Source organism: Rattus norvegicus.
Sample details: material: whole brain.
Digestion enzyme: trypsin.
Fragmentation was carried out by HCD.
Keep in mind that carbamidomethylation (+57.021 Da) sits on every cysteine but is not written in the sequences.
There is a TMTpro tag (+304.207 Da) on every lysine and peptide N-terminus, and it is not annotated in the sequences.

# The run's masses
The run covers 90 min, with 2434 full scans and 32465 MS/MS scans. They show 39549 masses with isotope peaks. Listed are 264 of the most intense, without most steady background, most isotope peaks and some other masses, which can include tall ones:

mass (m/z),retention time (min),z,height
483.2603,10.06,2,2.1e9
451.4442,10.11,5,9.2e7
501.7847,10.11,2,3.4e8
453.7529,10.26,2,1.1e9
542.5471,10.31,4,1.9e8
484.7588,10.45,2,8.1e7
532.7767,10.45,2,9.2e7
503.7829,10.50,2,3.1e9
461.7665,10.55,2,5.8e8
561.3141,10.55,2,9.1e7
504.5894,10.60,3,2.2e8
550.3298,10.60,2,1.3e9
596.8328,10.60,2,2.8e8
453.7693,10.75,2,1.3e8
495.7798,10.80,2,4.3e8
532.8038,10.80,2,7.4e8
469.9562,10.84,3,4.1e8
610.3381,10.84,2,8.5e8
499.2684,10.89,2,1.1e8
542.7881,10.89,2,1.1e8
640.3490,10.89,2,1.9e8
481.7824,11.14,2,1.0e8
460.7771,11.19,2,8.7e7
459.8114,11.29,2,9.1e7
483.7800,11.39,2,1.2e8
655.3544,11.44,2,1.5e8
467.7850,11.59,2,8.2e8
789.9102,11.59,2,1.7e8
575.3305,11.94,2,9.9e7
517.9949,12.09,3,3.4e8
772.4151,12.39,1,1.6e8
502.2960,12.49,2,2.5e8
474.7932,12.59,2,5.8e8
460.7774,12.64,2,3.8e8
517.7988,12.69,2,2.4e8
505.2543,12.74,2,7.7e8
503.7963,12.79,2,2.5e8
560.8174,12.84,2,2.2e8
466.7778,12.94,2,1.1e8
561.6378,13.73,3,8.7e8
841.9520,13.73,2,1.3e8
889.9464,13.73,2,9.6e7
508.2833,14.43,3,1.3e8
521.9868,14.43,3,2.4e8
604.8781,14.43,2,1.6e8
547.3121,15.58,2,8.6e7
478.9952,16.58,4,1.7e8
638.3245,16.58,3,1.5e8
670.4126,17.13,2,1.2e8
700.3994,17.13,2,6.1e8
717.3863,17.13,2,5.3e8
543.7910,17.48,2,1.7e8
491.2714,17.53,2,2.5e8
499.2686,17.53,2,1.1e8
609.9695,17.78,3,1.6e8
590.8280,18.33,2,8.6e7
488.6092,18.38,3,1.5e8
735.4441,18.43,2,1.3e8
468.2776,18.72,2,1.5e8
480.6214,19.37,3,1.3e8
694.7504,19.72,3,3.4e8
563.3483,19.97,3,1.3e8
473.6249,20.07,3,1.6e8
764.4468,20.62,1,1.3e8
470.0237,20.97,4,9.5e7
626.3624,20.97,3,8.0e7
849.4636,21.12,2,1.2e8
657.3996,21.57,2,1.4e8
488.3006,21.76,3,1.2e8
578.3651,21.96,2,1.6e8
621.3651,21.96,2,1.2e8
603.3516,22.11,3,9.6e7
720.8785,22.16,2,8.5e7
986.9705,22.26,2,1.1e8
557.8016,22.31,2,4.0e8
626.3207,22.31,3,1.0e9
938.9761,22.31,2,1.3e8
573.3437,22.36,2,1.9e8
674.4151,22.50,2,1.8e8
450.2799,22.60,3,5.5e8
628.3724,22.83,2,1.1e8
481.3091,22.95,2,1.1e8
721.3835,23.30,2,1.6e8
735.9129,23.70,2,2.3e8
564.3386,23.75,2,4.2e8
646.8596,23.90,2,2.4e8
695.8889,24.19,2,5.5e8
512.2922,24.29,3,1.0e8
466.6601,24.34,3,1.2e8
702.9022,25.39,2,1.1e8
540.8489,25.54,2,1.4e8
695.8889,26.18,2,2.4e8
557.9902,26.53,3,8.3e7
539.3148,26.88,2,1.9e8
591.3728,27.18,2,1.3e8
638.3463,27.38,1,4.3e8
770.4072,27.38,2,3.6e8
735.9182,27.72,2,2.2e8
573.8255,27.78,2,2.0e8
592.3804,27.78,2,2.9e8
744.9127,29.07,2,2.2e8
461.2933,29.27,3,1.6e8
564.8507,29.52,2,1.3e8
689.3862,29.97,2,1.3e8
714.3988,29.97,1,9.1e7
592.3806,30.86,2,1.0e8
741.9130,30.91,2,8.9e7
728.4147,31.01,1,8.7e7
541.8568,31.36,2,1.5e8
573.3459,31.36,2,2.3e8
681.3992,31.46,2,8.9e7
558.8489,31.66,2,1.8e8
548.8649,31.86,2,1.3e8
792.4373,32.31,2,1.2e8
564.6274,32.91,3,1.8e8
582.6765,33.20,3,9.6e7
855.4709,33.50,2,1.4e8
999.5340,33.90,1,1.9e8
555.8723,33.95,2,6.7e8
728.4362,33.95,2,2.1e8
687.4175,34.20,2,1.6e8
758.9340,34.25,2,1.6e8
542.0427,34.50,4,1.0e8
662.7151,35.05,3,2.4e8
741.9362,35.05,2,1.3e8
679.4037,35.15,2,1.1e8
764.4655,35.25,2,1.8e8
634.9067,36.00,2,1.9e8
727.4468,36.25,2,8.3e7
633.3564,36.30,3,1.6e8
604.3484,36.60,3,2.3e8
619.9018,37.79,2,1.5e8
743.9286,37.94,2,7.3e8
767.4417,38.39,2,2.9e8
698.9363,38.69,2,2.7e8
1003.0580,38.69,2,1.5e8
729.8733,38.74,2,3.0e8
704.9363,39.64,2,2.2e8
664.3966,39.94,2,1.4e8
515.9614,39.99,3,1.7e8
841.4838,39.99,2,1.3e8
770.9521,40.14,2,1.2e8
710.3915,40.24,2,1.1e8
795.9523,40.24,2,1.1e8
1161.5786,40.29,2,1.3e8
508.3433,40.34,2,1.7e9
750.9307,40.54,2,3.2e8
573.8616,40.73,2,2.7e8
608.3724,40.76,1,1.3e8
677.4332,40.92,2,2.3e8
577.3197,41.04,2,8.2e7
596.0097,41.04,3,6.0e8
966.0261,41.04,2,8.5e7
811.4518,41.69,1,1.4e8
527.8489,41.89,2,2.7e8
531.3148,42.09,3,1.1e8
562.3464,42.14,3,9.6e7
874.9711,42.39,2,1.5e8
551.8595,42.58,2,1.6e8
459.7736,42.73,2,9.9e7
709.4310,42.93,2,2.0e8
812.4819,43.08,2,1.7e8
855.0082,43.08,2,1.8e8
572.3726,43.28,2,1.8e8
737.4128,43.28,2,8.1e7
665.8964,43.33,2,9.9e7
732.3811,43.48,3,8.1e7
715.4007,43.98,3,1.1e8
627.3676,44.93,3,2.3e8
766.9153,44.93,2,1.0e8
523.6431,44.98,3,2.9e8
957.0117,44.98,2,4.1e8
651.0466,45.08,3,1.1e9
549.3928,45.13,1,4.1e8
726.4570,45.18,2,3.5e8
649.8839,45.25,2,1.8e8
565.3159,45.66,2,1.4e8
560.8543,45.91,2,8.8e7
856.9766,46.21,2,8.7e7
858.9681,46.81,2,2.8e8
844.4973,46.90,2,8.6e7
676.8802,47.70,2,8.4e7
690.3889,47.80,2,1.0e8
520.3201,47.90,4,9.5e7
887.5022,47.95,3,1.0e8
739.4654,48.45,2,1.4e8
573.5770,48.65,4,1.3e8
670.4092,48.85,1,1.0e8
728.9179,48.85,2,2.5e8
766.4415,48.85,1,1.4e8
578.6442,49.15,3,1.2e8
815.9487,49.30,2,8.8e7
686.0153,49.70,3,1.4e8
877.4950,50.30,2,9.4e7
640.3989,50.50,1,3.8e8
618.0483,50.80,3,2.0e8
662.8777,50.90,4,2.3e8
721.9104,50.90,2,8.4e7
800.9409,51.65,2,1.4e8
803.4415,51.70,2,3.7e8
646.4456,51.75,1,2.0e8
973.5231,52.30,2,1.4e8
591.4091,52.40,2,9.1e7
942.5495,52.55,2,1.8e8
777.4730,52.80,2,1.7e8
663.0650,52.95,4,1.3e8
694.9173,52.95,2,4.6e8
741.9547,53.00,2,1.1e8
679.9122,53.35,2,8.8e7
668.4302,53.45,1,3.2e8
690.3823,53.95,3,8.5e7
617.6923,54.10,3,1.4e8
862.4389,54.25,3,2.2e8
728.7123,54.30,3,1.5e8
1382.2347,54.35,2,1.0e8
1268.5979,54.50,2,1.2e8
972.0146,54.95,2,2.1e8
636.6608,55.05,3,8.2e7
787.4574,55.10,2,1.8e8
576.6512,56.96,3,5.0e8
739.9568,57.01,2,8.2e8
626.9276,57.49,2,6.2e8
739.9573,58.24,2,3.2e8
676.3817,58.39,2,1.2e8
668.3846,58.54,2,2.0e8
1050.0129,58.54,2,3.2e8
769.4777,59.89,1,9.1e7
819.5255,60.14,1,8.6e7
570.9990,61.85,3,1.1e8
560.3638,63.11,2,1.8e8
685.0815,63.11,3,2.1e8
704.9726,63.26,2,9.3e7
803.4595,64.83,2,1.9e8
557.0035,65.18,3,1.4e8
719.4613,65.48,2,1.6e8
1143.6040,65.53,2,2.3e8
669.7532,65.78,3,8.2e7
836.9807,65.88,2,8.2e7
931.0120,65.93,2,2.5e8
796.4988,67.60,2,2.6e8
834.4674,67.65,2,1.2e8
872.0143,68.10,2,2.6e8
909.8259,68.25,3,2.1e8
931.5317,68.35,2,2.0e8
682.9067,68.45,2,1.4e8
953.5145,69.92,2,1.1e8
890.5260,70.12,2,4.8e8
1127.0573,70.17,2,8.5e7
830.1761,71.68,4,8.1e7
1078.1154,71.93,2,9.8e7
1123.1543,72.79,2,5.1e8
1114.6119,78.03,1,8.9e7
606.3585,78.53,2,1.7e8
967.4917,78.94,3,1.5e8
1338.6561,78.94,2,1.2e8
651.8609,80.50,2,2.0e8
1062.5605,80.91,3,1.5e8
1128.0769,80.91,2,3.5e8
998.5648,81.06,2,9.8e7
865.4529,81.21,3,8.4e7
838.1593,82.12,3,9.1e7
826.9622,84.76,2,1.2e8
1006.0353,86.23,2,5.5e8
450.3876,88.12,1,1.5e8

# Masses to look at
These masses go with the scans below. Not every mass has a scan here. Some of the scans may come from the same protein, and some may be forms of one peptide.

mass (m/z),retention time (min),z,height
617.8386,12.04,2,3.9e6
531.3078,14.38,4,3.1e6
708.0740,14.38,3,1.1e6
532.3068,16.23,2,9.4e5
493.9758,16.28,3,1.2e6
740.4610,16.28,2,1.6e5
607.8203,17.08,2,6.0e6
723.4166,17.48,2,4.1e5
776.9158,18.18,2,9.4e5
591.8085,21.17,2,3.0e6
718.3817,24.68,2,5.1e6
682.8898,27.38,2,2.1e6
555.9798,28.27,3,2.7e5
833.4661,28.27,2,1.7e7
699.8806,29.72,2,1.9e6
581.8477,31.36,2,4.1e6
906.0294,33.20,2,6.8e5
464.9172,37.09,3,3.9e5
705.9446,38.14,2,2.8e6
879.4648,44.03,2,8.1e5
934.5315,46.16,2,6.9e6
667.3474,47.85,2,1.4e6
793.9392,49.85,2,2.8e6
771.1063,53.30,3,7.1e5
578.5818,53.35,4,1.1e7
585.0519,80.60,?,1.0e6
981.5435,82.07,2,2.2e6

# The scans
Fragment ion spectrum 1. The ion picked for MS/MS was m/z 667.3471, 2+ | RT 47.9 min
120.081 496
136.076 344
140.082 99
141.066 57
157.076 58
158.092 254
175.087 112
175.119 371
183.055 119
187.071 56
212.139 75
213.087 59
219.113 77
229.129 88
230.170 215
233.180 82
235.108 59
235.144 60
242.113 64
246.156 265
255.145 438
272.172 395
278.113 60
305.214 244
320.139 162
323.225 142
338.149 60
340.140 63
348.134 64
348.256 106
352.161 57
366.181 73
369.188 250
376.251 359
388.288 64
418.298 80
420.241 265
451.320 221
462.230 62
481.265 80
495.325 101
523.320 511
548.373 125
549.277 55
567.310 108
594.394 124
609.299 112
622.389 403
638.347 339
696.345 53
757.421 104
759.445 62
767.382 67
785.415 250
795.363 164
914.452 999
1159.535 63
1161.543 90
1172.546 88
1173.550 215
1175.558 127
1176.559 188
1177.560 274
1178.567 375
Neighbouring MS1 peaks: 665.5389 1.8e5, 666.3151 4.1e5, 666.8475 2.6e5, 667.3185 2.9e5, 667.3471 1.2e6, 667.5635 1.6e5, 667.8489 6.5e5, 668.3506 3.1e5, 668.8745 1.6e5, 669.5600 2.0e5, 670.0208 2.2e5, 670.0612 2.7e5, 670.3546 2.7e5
Peptide candidates: {"DFAFYNPR": "99%"}
From: Rho GTPase activating protein 32 (Arhgap32, A0ABK0LN08)
Explained peaks:
- y1, 175.119
- y2, 272.172
- y4, 549.277
- y5, 696.345
- y6, 767.382
- y7, 914.452
- b1, 420.241
- b2, 567.310
- b3, 638.347
- b4, 785.415
- y1-17, 158.092
- y2-17, 255.145
- y3-17, 369.188
- a4, 757.421
- FA internal, 219.113
- YN internal, 278.113
- FAF internal, 366.181
- imm F, 120.081
- imm Y, 136.076
- tag ion, 305.214

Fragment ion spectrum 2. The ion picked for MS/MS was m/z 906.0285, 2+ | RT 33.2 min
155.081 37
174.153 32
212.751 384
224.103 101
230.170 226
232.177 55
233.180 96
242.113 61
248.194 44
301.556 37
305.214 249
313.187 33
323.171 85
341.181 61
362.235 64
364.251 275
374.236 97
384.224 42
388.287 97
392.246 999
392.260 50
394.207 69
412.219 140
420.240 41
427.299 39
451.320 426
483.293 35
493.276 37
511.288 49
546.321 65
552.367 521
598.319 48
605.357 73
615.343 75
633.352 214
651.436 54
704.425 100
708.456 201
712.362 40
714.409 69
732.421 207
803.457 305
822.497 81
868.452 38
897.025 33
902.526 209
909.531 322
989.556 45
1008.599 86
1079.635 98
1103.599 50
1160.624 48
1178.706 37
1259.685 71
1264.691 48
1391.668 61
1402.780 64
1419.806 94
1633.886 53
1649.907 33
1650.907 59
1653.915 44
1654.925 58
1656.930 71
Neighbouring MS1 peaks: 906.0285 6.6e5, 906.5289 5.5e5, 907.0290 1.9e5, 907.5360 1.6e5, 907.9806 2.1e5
Peptide candidates: {"SPGSVAVSNGVTK": "99%"}
From: SEC23-interacting protein (Sec23ip, A6IA18)
Explained peaks:
- y1, 451.320
- y2, 552.367
- y3, 651.436
- y4, 708.456
- y5, 822.497
- y6, 909.531
- y7, 1008.599
- y8, 1079.635
- y9, 1178.706
- y12, 1419.806
- b1, 392.246
- b3, 546.321
- b4, 633.352
- b5, 732.421
- b6, 803.457
- b7, 902.526
- b8, 989.556
- b9, 1103.599
- b10, 1160.624
- b11, 1259.685
- y12-17, 1402.780
- b4-18, 615.343
- b5-18, 714.409
- a1, 364.251
- a4, 605.357
- a5, 704.425
- prec-18^2+, 897.025
- PG internal, 155.081
- PGS-18 internal, 224.103
- PGS internal, 242.113
- PGSV internal, 341.181
- PGSVA internal, 412.219
- PGSVAV internal, 511.288
- tag ion, 305.214

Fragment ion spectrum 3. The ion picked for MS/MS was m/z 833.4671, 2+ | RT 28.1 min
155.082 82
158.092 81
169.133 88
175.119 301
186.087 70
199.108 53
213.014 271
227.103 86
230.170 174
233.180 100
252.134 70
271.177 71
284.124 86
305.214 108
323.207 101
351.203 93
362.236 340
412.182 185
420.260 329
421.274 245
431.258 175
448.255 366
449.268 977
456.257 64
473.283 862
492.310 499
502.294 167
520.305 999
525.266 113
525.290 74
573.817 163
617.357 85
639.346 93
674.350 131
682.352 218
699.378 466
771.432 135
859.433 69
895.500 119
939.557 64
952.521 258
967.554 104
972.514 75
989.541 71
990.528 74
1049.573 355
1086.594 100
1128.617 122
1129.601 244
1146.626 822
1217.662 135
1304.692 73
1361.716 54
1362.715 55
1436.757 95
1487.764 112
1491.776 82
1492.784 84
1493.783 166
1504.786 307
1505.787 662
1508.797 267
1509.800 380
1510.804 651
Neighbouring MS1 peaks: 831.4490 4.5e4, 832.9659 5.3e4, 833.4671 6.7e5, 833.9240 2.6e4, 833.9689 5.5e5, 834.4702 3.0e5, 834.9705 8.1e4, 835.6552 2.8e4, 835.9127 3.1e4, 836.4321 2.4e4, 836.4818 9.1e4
Peptide candidates: {"GSAPPGPVPEGQIR": "99%"}
From: Glutathione S-transferase omega-1 (Gsto1, Q9Z339)
Explained peaks:
- y1, 175.119
- y4, 473.283
- y6, 699.378
- y8, 895.500
- y8^2+, 448.255
- y9, 952.521
- y10, 1049.573
- y10^2+, 525.290
- y11, 1146.626
- y11^2+, 573.817
- y12, 1217.662
- y13, 1304.692
- b1, 362.236
- b2, 449.268
- b3, 520.305
- b4, 617.357
- b6, 771.432
- b8, 967.554
- y1-17, 158.092
- y2-17, 271.177
- y4-17, 456.257
- y6-17, 682.352
- y11-18, 1128.617
- y11-17, 1129.601
- b2-18, 431.258
- b3-18, 502.294
- a2, 421.274
- a3, 492.310
- a8, 939.557
- PG internal, 155.082
- GQ internal, 186.087
- PE-28 internal, 199.108
- PE internal, 227.103
- PPG internal, 252.134
- PEG internal, 284.124
- PGPV internal, 351.203
- PEGQ internal, 412.182
- PEGQI internal, 525.266
- tag ion, 305.214

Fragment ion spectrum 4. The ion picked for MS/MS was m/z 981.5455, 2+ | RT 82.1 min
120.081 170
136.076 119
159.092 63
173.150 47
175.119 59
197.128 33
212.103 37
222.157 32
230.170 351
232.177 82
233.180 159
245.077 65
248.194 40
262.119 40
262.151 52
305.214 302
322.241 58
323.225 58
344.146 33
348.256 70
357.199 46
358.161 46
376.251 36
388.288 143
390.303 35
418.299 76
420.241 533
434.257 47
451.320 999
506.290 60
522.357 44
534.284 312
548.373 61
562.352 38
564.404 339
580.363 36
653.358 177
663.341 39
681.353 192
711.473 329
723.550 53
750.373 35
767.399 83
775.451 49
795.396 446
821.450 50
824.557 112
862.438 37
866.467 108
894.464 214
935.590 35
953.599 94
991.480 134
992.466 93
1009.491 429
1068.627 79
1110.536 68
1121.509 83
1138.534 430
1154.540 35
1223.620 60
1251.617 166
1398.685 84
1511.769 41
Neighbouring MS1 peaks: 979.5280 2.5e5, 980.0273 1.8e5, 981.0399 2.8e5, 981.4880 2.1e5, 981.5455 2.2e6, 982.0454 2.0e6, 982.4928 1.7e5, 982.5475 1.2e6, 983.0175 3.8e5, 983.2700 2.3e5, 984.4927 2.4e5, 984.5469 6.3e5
Peptide candidates: {"DNFNVDEIFLK": "99%"}
From: Ras-related protein Rab-12 (Rab12, P35284)
Explained peaks:
- y1, 451.320
- y2, 564.404
- y3, 711.473
- y4, 824.557
- y5, 953.599
- y6, 1068.627
- b1, 420.241
- b2, 534.284
- b3, 681.353
- b4, 795.396
- b5, 894.464
- b6, 1009.491
- b7, 1138.534
- b8, 1251.617
- b9, 1398.685
- b10, 1511.769
- y5-18, 935.590
- b3-18, 663.341
- b6-18, 991.480
- b6-17, 992.466
- b7-17, 1121.509
- a2, 506.290
- a3, 653.358
- a4, 767.399
- a5, 866.467
- a7, 1110.536
- a8, 1223.620
- DE internal, 245.077
- NF internal, 262.119
- VDE internal, 344.146
- DEI internal, 358.161
- imm F, 120.081
- tag ion, 305.214

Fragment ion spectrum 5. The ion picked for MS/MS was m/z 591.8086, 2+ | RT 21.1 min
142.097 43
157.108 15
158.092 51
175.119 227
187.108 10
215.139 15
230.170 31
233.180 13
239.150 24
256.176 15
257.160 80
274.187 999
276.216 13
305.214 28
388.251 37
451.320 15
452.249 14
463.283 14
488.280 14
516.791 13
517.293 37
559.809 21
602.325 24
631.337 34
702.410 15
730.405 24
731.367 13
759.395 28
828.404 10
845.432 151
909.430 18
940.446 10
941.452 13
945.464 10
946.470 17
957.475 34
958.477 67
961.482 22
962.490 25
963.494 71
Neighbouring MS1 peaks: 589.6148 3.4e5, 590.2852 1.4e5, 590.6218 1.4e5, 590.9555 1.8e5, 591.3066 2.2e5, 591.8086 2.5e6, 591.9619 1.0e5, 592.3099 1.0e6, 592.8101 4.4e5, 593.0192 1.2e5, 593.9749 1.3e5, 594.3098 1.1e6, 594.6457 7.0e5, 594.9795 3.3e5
Peptide candidates: {"M[+15.9949]ENVDVR": "99%"}
From: Caytaxin (Atcay, Q1M168)
Explained peaks:
- y1, 175.119
- y2, 274.187
- y4, 488.280
- y5, 602.325
- y6, 731.367
- b1, 452.249
- b5, 909.430
- y1-18, 157.108
- y1-17, 158.092
- y2-18, 256.176
- y2-17, 257.160
- b2-64, 517.293
- b3-64, 631.337
- b4-64, 730.405
- b5-64, 845.432
- prec-64^2+, 559.809
- tag ion, 305.214

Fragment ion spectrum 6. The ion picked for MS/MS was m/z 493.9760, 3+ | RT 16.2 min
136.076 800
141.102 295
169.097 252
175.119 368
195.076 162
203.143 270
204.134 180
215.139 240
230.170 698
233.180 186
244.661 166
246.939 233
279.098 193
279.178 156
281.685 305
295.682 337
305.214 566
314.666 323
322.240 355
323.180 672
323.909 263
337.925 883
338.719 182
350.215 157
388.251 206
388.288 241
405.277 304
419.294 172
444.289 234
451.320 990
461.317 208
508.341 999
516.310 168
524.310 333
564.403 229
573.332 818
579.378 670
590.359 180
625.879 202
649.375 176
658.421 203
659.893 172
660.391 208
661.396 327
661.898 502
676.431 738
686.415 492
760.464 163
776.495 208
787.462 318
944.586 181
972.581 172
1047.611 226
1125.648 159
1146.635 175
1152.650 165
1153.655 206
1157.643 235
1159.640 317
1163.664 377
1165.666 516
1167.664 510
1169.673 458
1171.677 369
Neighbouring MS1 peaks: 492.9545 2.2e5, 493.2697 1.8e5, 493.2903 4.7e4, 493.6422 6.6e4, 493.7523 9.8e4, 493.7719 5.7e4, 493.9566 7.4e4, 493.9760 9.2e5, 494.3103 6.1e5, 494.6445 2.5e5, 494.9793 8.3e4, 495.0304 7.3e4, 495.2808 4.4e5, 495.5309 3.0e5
Peptide candidates: {"RELTPAGK": "99%"}
From: AFG1-like ATPase (Afg1l, Q32PX9)
Explained peaks:
- y1, 451.320
- y2, 508.341
- y3, 579.378
- y4, 676.431
- y4^2+, 338.719
- b1, 461.317
- b2, 590.359
- b2^2+, 295.682
- b6, 972.581
- y4-18, 658.421
- b2-17, 573.332
- b3-17, 686.415
- b4-17, 787.462
- a6, 944.586
- tag ion, 305.214

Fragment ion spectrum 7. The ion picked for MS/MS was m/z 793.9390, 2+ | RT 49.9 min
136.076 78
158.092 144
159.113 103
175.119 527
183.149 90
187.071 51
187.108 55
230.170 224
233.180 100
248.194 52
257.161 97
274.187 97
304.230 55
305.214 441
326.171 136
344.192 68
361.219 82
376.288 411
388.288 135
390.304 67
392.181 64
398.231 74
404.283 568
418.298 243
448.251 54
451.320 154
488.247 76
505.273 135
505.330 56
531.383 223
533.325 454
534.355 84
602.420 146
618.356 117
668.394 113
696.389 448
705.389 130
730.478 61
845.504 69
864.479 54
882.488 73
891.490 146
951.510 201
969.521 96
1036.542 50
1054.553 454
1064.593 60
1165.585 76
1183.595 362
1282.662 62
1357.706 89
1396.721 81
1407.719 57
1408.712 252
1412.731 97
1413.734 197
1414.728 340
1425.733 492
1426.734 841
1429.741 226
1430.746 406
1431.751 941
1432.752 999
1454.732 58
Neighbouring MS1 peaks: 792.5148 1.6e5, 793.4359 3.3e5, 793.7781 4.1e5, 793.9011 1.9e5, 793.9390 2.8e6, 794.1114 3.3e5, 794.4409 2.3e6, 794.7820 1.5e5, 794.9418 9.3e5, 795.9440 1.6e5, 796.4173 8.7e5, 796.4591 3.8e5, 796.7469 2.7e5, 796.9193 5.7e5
Peptide candidates: {"VEYVSSLGSSVR": "99%"}
From: Rho GTPase activating protein 32 (Arhgap32, A0ABK0LN08)
Explained peaks:
- y1, 175.119
- y2, 274.187
- y3, 361.219
- y4, 448.251
- y5, 505.273
- y6, 618.356
- y7, 705.389
- y9, 891.490
- y10, 1054.553
- y11, 1183.595
- b1, 404.283
- b2, 533.325
- b3, 696.389
- b5, 882.488
- b6, 969.521
- y1-17, 158.092
- y2-17, 257.161
- y3-17, 344.192
- y5-17, 488.247
- y10-18, 1036.542
- y11-18, 1165.585
- b5-18, 864.479
- b6-18, 951.510
- b7-18, 1064.593
- a1, 376.288
- a2, 505.330
- a3, 668.394
- VS-28 internal, 159.113
- VS internal, 187.108
- EYV internal, 392.181
- imm Y, 136.076
- tag ion, 305.214

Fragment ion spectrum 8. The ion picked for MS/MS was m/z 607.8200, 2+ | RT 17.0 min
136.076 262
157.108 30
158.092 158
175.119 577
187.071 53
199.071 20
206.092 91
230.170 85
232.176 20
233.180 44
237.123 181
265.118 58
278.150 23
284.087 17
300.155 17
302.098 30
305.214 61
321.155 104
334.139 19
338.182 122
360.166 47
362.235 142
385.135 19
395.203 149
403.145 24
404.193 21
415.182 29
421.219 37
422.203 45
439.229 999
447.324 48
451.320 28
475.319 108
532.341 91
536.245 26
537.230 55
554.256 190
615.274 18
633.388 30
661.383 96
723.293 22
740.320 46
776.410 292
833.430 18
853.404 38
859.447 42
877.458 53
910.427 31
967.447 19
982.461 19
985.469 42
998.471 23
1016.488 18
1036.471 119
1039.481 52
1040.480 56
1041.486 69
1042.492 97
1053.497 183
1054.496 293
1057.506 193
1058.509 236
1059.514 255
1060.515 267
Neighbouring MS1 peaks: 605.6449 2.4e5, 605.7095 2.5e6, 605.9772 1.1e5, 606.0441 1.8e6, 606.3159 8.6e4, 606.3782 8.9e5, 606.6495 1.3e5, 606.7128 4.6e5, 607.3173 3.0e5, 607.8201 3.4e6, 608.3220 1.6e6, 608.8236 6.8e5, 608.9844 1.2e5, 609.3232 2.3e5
Peptide candidates: {"GLGEDTYR": "99%"}
From: Mitochondrial glutamate carrier 2 (Slc25a18, Q505J6)
Explained peaks:
- y1, 175.119
- y2, 338.182
- y3, 439.229
- y4, 554.256
- y6, 740.320
- y7, 853.404
- b1, 362.235
- b2, 475.319
- b3, 532.341
- b4, 661.383
- b5, 776.410
- b6, 877.458
- y1-18, 157.108
- y1-17, 158.092
- y2-17, 321.155
- y3-18, 421.219
- y3-17, 422.203
- y4-18, 536.245
- y4-17, 537.230
- y6-17, 723.293
- b6-18, 859.447
- a2, 447.324
- a4, 633.388
- GE internal, 187.071
- TY-28 internal, 237.123
- TY internal, 265.118
- GED-18 internal, 284.087
- LGE internal, 300.155
- GED internal, 302.098
- GEDT internal, 403.145
- LGED internal, 415.182
- imm Y, 136.076
- tag ion, 305.214

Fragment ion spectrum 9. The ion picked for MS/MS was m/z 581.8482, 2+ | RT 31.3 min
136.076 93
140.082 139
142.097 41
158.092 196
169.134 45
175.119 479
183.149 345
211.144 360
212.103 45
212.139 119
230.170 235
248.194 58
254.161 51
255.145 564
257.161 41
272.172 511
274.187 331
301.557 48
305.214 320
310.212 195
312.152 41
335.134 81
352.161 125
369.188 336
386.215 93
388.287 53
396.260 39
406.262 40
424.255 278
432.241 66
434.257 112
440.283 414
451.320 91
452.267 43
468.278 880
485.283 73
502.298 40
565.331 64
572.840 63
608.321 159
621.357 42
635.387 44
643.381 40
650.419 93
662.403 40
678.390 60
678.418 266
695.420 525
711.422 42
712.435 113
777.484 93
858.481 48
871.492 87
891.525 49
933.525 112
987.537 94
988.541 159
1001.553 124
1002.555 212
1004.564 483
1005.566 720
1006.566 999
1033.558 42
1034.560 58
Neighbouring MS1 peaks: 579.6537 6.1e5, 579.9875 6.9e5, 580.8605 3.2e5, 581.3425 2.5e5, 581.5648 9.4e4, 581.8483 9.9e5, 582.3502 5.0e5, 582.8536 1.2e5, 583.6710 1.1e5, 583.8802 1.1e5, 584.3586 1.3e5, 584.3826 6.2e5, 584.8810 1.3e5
Peptide candidates: {"YPIVNPR": "99%"}
From: Aggrecan core protein (Acan, P07897)
Explained peaks:
- y1, 175.119
- y2, 272.172
- y3, 386.215
- y4, 485.283
- y6, 695.420
- b1, 468.278
- b2, 565.331
- b3, 678.418
- b4, 777.484
- b5, 891.525
- y1-17, 158.092
- y2-18, 254.161
- y2-17, 255.145
- y3-17, 369.188
- y6-17, 678.390
- a1, 440.283
- a3, 650.419
- prec-18^2+, 572.840
- PI-28 internal, 183.149
- PI internal, 211.144
- NP internal, 212.103
- PIV internal, 310.212
- PIVN internal, 424.255
- imm Y, 136.076
- tag ion, 305.214

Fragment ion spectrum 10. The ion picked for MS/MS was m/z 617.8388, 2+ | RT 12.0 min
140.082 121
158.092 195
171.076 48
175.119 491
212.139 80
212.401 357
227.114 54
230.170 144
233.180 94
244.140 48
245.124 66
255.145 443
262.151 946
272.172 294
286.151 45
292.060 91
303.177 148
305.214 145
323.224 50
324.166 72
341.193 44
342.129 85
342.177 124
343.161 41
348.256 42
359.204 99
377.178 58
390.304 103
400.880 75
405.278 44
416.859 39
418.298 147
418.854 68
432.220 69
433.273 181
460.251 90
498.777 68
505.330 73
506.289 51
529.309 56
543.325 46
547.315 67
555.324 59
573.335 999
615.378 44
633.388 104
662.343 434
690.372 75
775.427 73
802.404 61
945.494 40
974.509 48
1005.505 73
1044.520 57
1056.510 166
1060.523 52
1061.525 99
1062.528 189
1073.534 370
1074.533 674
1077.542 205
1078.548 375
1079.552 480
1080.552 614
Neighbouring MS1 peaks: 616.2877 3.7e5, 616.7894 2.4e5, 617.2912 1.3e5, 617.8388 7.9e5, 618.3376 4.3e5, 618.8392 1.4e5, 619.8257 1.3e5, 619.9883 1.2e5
Peptide candidates: {"QNDLTSPR": "99%"}
From: AFG1-like ATPase (Afg1l, Q32PX9)
Explained peaks:
- y1, 175.119
- y2, 272.172
- y3, 359.204
- y4, 460.251
- y5, 573.335
- y7, 802.404
- b1, 433.273
- b2, 547.315
- b3, 662.343
- b4, 775.427
- y1-17, 158.092
- y2-17, 255.145
- y3-18, 341.193
- y3-17, 342.177
- y5-18, 555.324
- b2-18, 529.309
- b6-18, 945.494
- a1, 405.278
- NDL internal, 343.161
- tag ion, 305.214

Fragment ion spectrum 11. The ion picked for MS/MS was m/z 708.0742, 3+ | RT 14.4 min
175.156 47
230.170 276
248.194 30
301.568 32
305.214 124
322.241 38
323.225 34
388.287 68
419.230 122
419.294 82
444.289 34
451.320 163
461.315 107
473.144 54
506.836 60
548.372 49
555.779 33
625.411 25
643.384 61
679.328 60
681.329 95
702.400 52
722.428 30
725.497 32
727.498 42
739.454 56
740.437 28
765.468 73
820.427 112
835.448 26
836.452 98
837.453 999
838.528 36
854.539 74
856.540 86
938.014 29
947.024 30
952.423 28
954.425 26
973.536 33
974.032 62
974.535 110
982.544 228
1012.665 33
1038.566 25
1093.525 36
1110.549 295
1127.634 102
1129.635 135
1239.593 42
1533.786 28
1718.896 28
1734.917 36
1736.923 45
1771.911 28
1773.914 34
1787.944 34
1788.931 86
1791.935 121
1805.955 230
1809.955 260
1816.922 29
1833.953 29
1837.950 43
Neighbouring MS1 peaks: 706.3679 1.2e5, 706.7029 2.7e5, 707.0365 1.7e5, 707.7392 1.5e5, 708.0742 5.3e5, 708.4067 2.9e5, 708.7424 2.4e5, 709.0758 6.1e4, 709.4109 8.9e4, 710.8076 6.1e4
Peptide candidates: {"RFNDGTDEKK": "99%"}
From: ATP synthase F(1) complex subunit alpha, mitochondrial (Atp5f1a, P15999)
Explained peaks:
- y1, 451.320
- y3, 1012.665
- y3^2+, 506.836
- y6^2+, 643.384
- b1, 461.315
- b3, 722.428
- b4, 837.453
- b4^2+, 419.230
- b7, 1110.549
- b7^2+, 555.779
- b8, 1239.593
- b9^2+, 836.452
- b4-17, 820.427
- b7-17, 1093.525
- prec-17^3+, 702.400
- tag ion, 305.214

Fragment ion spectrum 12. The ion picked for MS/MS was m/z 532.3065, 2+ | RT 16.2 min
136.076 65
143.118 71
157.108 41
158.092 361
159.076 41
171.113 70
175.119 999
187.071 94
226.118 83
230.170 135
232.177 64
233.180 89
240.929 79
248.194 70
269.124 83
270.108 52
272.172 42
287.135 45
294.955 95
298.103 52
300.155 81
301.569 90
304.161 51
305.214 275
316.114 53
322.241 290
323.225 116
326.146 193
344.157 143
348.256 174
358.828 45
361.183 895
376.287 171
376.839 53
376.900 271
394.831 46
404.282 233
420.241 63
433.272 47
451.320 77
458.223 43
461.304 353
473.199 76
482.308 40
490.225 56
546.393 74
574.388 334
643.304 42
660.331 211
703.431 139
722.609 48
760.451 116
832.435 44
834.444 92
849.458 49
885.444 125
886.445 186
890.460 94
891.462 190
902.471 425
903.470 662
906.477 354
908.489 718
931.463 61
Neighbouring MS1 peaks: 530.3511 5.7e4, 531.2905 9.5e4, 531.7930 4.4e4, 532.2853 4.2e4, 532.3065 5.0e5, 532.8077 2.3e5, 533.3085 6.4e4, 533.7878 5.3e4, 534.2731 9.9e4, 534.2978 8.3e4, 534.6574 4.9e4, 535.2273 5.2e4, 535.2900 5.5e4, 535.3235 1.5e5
Peptide candidates: {"GVIEGER": "60%", "VGIEGER": "30%"}
Two adjacent residues could be the other way round.
From: Importin N-terminal domain-containing protein (Ipo11, A0ABK0LEZ4), if the peptide is right
Explained peaks (best match):
- y1, 175.119
- y2, 304.161
- y3, 361.183
- y4, 490.225
- b2, 461.304
- b3, 574.388
- b4, 703.431
- b5, 760.451
- y1-18, 157.108
- y1-17, 158.092
- y2-17, 287.135
- y3-17, 344.157
- y4-17, 473.199
- a3, 546.393
- EGE-18 internal, 298.103
- IEG internal, 300.155
- EGE internal, 316.114
- tag ion, 305.214

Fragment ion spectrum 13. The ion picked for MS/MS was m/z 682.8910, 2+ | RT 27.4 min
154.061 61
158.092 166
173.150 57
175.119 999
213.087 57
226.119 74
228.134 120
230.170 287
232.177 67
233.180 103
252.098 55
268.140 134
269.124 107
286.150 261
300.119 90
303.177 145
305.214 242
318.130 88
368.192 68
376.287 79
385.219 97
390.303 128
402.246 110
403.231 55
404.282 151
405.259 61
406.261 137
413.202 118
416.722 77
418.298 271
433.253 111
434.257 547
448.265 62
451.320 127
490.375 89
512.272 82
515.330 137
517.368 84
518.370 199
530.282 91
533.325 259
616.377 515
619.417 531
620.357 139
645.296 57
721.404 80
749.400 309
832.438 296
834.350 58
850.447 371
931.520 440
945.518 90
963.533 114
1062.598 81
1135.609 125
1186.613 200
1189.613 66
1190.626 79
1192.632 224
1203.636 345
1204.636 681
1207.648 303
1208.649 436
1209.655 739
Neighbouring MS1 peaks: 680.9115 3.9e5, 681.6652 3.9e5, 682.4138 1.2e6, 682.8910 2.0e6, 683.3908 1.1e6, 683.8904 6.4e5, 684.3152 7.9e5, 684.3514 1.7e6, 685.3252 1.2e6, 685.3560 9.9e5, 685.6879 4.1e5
Peptide candidates: {"EVSETLVQR": "99%"}
From: SH2 domain containing 3C (Predicted) (Sh2d3c, A6JU82)
Explained peaks:
- y1, 175.119
- y2, 303.177
- y3, 402.246
- y4, 515.330
- y5, 616.377
- y8, 931.520
- b1, 434.257
- b2, 533.325
- b3, 620.357
- b4, 749.400
- b5, 850.447
- b6, 963.533
- b7, 1062.598
- y1-17, 158.092
- y2-17, 286.150
- y3-17, 385.219
- b6-18, 945.518
- a1, 406.261
- a4, 721.404
- VQ internal, 228.134
- SET-18 internal, 300.119
- SET internal, 318.130
- tag ion, 305.214

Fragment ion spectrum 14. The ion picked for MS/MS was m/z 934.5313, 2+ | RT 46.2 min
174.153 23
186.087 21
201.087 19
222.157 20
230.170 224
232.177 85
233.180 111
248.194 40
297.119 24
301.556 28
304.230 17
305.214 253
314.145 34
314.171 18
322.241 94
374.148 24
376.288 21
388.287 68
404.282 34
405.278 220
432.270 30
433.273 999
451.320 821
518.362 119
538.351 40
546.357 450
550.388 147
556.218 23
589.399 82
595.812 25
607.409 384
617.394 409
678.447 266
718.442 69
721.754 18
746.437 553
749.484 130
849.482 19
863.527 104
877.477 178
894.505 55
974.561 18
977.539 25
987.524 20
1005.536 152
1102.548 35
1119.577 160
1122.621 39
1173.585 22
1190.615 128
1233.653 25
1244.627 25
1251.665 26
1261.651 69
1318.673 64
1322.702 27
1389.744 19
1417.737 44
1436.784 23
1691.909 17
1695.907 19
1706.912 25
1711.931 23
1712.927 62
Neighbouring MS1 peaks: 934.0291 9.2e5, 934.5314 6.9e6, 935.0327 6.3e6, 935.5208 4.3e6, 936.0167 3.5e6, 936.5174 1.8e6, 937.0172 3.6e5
Peptide candidates: {"QLAEMQNAAGVK": "99%"}
From: Neurexin-3 (Nrxn3, Q07310)
Explained peaks:
- y1, 451.320
- y2, 550.388
- y3, 607.409
- y4, 678.447
- y5, 749.484
- y6, 863.527
- y6^2+, 432.270
- y8, 1122.621
- y9, 1251.665
- y10, 1322.702
- b1, 433.273
- b2, 546.357
- b3, 617.394
- b4, 746.437
- b5, 877.477
- b6, 1005.536
- b7, 1119.577
- b8, 1190.615
- b9, 1261.651
- b10, 1318.673
- b11, 1417.737
- y7-17, 974.561
- y9-18, 1233.653
- b6-18, 987.524
- b7-17, 1102.548
- b8-17, 1173.585
- b9-17, 1244.627
- a1, 405.278
- a2, 518.362
- a3, 589.399
- a4, 718.442
- a5, 849.482
- a6, 977.539
- a11, 1389.744
- NA internal, 186.087
- AE internal, 201.087
- QNA internal, 314.145
- LAE internal, 314.171
- MQN internal, 374.148
- tag ion, 305.214

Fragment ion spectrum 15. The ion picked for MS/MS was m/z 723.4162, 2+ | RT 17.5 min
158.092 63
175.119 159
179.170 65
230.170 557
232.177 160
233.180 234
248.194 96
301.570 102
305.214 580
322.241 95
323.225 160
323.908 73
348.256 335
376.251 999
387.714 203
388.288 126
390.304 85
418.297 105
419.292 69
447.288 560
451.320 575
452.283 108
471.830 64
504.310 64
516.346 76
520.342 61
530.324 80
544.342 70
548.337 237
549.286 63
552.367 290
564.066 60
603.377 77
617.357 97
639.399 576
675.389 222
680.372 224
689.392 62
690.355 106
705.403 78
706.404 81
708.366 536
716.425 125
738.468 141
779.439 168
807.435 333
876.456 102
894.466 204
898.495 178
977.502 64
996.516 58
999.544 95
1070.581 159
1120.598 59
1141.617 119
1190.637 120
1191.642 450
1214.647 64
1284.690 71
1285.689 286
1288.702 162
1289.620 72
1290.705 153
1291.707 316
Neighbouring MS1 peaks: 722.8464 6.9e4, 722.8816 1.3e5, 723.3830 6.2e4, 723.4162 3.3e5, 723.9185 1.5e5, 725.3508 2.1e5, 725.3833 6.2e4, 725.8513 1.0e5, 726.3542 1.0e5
Peptide candidates: {"AATCVSTK": "99%"}
From: Mitochondrial antiviral-signaling protein (Mavs, Q66HG9)
Explained peaks:
- y1, 451.320
- y2, 552.367
- y3, 639.399
- y4, 738.468
- y5, 898.495
- y6, 999.544
- y7, 1070.581
- b1, 376.251
- b2, 447.288
- b3, 548.337
- b4, 708.366
- b5, 807.435
- b6, 894.466
- b3-18, 530.324
- b4-18, 690.355
- b6-18, 876.456
- b7-18, 977.502
- a1, 348.256
- a2, 419.292
- a3, 520.342
- a4, 680.372
- a5, 779.439
- tag ion, 305.214

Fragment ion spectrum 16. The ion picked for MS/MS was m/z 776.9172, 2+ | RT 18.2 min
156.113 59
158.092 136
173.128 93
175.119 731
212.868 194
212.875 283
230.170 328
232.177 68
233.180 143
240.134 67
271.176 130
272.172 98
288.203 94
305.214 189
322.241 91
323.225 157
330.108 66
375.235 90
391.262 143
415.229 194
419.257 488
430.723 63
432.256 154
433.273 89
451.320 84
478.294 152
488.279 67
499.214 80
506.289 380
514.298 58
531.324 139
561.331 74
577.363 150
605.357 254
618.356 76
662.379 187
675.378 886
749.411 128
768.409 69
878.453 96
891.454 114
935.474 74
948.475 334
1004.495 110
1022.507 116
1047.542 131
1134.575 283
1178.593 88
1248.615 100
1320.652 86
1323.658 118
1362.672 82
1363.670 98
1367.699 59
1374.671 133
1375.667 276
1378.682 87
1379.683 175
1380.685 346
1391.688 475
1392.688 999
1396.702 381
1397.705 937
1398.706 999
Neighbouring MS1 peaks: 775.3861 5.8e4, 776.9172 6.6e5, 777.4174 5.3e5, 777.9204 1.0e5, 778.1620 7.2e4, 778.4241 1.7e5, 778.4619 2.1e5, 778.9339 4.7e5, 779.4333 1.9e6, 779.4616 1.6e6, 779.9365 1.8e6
Peptide candidates: {"NSVGSEGSVGSIR": "99%"}
From: Caskin-2 (Caskin2, A6HKQ8)
Explained peaks:
- y1, 175.119
- y2, 288.203
- y3, 375.235
- y4, 432.256
- y5, 531.324
- y6, 618.356
- y7, 675.378
- y9, 891.454
- y10, 948.475
- y11, 1047.542
- y12, 1134.575
- b1, 419.257
- b2, 506.289
- b3, 605.357
- b4, 662.379
- b5, 749.411
- b6, 878.453
- b7, 935.474
- b8, 1022.507
- b10, 1178.593
- y1-17, 158.092
- y2-17, 271.176
- y4-17, 415.229
- y5-17, 514.298
- b2-18, 488.279
- b8-18, 1004.495
- a1, 391.262
- a2, 478.294
- a3, 577.363
- prec-17^2+, 768.409
- tag ion, 305.214

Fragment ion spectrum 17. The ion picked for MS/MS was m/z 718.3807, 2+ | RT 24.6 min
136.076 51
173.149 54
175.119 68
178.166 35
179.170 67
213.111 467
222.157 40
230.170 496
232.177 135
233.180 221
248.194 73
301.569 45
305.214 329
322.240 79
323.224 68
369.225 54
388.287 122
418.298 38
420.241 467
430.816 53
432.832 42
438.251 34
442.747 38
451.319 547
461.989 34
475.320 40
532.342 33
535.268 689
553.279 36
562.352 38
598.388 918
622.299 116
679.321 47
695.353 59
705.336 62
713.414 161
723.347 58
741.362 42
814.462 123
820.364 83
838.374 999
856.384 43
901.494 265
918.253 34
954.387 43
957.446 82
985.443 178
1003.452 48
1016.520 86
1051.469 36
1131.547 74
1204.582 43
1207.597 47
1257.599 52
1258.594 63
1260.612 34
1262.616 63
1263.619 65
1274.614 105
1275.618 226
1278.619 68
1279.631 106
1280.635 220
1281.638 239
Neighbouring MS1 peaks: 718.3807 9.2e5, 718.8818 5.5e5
Peptide candidates: {"DDSTDFK": "99%"}
From: Protein phosphatase 1 regulatory subunit 12A (Ppp1r12a, Q10728)
Explained peaks:
- y1, 451.319
- y2, 598.388
- y3, 713.414
- y4, 814.462
- y5, 901.494
- y6, 1016.520
- b1, 420.241
- b2, 535.268
- b3, 622.299
- b4, 723.347
- b5, 838.374
- b6, 985.443
- b4-18, 705.336
- b5-18, 820.364
- a4, 695.353
- a6, 957.446
- tag ion, 305.214

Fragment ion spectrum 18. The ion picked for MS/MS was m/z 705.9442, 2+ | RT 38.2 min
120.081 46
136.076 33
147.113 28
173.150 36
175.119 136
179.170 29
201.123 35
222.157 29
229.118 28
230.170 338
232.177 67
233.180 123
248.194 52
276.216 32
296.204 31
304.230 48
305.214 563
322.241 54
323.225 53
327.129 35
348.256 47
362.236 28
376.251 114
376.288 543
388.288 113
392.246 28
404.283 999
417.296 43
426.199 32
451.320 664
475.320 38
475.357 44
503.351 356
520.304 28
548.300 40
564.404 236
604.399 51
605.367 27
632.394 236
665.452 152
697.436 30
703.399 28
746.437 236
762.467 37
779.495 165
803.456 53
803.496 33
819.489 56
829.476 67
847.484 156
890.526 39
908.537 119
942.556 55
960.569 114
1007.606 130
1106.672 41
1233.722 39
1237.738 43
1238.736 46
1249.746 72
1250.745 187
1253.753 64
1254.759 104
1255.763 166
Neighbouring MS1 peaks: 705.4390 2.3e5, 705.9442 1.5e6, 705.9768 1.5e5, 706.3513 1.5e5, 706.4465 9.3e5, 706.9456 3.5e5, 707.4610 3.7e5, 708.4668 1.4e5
Peptide candidates: {"VVENTLK": "99%"}
From: Importin N-terminal domain-containing protein (Ipo11, A0ABK0LEZ4)
Explained peaks:
- y1, 451.320
- y2, 564.404
- y3, 665.452
- y4, 779.495
- y5, 908.537
- y6, 1007.606
- b1, 404.283
- b2, 503.351
- b3, 632.394
- b4, 746.437
- b5, 847.484
- b6, 960.569
- y4-17, 762.467
- y5-18, 890.526
- b5-18, 829.476
- b6-18, 942.556
- a1, 376.288
- a2, 475.357
- a3, 604.399
- a5, 819.489
- prec-17^2+, 697.436
- VE-28 internal, 201.123
- VE internal, 229.118
- tag ion, 305.214

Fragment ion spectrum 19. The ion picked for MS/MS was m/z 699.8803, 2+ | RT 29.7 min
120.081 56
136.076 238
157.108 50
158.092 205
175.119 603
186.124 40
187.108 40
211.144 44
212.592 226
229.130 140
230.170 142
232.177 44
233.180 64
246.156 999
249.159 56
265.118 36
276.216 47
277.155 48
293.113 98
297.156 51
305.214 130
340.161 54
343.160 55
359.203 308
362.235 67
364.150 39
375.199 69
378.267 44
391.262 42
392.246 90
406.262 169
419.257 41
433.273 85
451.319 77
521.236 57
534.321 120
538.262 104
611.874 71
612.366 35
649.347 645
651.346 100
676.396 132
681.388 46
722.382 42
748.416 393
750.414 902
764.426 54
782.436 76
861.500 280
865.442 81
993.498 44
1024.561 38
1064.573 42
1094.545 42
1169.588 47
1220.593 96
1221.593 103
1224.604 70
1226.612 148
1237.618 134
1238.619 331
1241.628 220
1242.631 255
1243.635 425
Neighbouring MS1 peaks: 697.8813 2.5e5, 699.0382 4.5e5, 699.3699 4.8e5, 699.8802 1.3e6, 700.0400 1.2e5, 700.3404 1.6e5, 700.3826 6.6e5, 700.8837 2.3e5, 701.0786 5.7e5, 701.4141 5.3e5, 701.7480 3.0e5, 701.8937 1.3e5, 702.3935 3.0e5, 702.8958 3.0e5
Peptide candidates: {"TQDVLYEAR": "99%"}
From: Voltage-dependent N-type calcium channel subunit alpha-1B (Cacna1b, Q02294)
Explained peaks:
- y1, 175.119
- y2, 246.156
- y3, 375.199
- y4, 538.262
- y5, 651.346
- y6, 750.414
- y7, 865.442
- y8, 993.498
- b1, 406.262
- b2, 534.321
- b3, 649.347
- b4, 748.416
- b5, 861.500
- b6, 1024.561
- y1-18, 157.108
- y1-17, 158.092
- y2-17, 229.130
- y4-17, 521.236
- a1, 378.267
- LY-28 internal, 249.159
- YE-28 internal, 265.118
- LY internal, 277.155
- YE internal, 293.113
- QDV internal, 343.160
- YEA internal, 364.150
- imm Y, 136.076
- tag ion, 305.214

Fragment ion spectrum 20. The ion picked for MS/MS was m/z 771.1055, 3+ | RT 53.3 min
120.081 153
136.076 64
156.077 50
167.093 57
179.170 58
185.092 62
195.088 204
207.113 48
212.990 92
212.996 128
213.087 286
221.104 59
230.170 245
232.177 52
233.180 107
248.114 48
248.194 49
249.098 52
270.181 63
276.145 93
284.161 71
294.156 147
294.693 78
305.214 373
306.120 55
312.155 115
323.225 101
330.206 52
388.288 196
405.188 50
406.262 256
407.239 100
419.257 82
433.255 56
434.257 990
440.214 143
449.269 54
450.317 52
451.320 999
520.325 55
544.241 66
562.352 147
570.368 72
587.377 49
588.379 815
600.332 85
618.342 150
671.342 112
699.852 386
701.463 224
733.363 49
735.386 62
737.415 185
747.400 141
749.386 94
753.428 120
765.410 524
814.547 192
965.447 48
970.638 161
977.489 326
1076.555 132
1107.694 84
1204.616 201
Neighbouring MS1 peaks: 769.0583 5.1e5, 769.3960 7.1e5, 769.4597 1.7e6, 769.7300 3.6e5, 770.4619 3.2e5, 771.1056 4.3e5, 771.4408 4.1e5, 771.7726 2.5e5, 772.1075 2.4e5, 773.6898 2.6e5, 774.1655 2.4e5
Peptide candidates: {"EPSFPDVQHGVLIHK": "99%"}
From: Serine protease HTRA2, mitochondrial (Htra2, F7FLZ6)
Explained peaks:
- y1, 451.320
- y2, 588.379
- y2^2+, 294.693
- y3, 701.463
- y4, 814.547
- y6, 970.638
- y7, 1107.694
- b1, 434.257
- b3, 618.342
- b4, 765.410
- b6, 977.489
- b7, 1076.555
- b8, 1204.616
- b9^2+, 671.342
- b10^2+, 699.852
- b11^2+, 749.386
- y2-18, 570.368
- b3-18, 600.332
- b4-18, 747.400
- a1, 406.262
- a4, 737.415
- HG-28 internal, 167.093
- PS internal, 185.092
- HG internal, 195.088
- PD internal, 213.087
- GVL internal, 270.181
- HGV internal, 294.156
- PDV internal, 312.155
- HGVL internal, 407.239
- PDVQ internal, 440.214
- PSFPD internal, 544.241
- imm F, 120.081
- tag ion, 305.214

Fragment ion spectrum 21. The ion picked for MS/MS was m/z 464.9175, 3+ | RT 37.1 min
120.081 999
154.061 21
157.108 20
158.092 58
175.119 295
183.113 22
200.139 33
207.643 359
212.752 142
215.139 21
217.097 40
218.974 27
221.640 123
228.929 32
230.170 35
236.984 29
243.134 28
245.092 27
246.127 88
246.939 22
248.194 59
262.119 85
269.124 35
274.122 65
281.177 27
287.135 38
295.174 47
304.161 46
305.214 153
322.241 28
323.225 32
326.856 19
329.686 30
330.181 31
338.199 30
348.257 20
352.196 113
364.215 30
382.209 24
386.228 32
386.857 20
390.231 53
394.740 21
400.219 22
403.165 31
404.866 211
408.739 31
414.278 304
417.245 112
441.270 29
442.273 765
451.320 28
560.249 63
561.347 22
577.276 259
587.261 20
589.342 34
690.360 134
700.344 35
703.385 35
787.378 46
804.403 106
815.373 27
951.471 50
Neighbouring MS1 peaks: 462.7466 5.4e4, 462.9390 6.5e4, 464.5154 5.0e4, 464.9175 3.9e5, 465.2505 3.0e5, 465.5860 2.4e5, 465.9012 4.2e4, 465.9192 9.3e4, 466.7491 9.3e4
Peptide candidates: {"HFNICLER": "99%"}
From: Double C2-like domain-containing protein alpha (Doc2a, P70611)
Explained peaks:
- y1, 175.119
- y2, 304.161
- y3, 417.245
- y4, 577.276
- y5, 690.360
- y6, 804.403
- y7, 951.471
- b1, 442.273
- b1^2+, 221.640
- b2, 589.342
- b2^2+, 295.174
- b3, 703.385
- b3^2+, 352.196
- b4^2+, 408.739
- y1-18, 157.108
- y1-17, 158.092
- y2-17, 287.135
- y3-17, 400.219
- y4-17, 560.249
- y6-17, 787.378
- a1, 414.278
- a2, 561.347
- LE-28 internal, 215.139
- LE internal, 243.134
- IC-28 internal, 246.127
- FN internal, 262.119
- IC internal, 274.122
- CLE internal, 403.165
- imm F, 120.081
- tag ion, 305.214

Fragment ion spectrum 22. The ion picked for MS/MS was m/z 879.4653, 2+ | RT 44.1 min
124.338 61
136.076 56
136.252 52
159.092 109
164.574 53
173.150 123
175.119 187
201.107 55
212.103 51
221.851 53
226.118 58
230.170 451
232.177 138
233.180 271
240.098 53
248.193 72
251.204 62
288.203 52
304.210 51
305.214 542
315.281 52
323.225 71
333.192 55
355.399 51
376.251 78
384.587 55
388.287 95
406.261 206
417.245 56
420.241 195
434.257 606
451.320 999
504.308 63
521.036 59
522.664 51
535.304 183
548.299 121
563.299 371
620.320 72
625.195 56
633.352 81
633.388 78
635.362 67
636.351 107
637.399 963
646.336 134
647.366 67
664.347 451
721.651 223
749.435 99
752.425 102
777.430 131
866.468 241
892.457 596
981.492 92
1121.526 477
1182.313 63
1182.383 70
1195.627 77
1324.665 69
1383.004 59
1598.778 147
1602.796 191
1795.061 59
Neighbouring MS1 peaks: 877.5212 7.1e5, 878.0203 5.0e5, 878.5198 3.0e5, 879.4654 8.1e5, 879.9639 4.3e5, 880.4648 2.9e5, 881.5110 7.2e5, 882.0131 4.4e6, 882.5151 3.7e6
Peptide candidates: {"EETLDNDWK": "99%"}
From: Glutamyl aminopeptidase (rCG_28988, A6HVN6)
Explained peaks:
- y1, 451.320
- y2, 637.399
- y3, 752.425
- y4, 866.468
- y5, 981.492
- y7, 1195.627
- y8, 1324.665
- b1, 434.257
- b2, 563.299
- b3, 664.347
- b4, 777.430
- b5, 892.457
- b7, 1121.526
- b3-18, 646.336
- a1, 406.261
- a2, 535.304
- a3, 636.351
- a4, 749.435
- imm W, 159.092
- tag ion, 305.214

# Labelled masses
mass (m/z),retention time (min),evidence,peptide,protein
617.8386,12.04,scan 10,QNDLTSPR,Afg1l
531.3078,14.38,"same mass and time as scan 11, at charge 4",RFNDGTDEKK,Atp5f1a
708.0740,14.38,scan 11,RFNDGTDEKK,Atp5f1a
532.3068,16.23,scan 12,GVIEGER (uncertain),"Ipo11, if the peptide is right"
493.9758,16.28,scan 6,RELTPAGK,Afg1l
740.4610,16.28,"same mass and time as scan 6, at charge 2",RELTPAGK,Afg1l
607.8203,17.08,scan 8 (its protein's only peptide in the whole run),GLGEDTYR,Slc25a18 (rests on one peptide)
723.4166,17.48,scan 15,AATCVSTK,Mavs
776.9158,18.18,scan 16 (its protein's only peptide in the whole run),NSVGSEGSVGSIR,Caskin2 (rests on one peptide)
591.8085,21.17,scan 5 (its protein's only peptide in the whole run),M[+15.9949]ENVDVR,Atcay (rests on one peptide)
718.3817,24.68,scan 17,DDSTDFK,Ppp1r12a
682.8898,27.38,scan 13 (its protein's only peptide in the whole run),EVSETLVQR,Sh2d3c (rests on one peptide)
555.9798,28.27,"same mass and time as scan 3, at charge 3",GSAPPGPVPEGQIR,Gsto1
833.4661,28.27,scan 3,GSAPPGPVPEGQIR,Gsto1
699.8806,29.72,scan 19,TQDVLYEAR,Cacna1b
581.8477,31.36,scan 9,YPIVNPR,Acan
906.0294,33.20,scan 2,SPGSVAVSNGVTK,Sec23ip
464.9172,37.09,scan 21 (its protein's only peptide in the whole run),HFNICLER,Doc2a (rests on one peptide)
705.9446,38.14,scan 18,VVENTLK,Ipo11
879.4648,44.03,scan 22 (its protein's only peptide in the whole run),EETLDNDWK,Glutamyl aminopeptidase (A6HVN6) (rests on one peptide)
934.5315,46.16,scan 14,QLAEMQNAAGVK,Nrxn3
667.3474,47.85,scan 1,DFAFYNPR,Arhgap32
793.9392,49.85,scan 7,VEYVSSLGSSVR,Arhgap32
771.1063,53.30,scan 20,EPSFPDVQHGVLIHK,Htra2
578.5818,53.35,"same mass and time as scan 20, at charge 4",EPSFPDVQHGVLIHK,Htra2
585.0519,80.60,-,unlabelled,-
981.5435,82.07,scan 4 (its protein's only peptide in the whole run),DNFNVDEIFLK,Rab12 (rests on one peptide)

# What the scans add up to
- Scans 1 and 7: 2 peptides of Rho GTPase activating protein 32 (Arhgap32, A0ABK0LN08). These scans cover residues 1581-1592 and 1714-1721 of its 2112 residues.
- Scans 6 and 10: 2 peptides of AFG1-like ATPase (Afg1l, Q32PX9). These scans cover residues 286-293 and 318-325 of its 480 residues.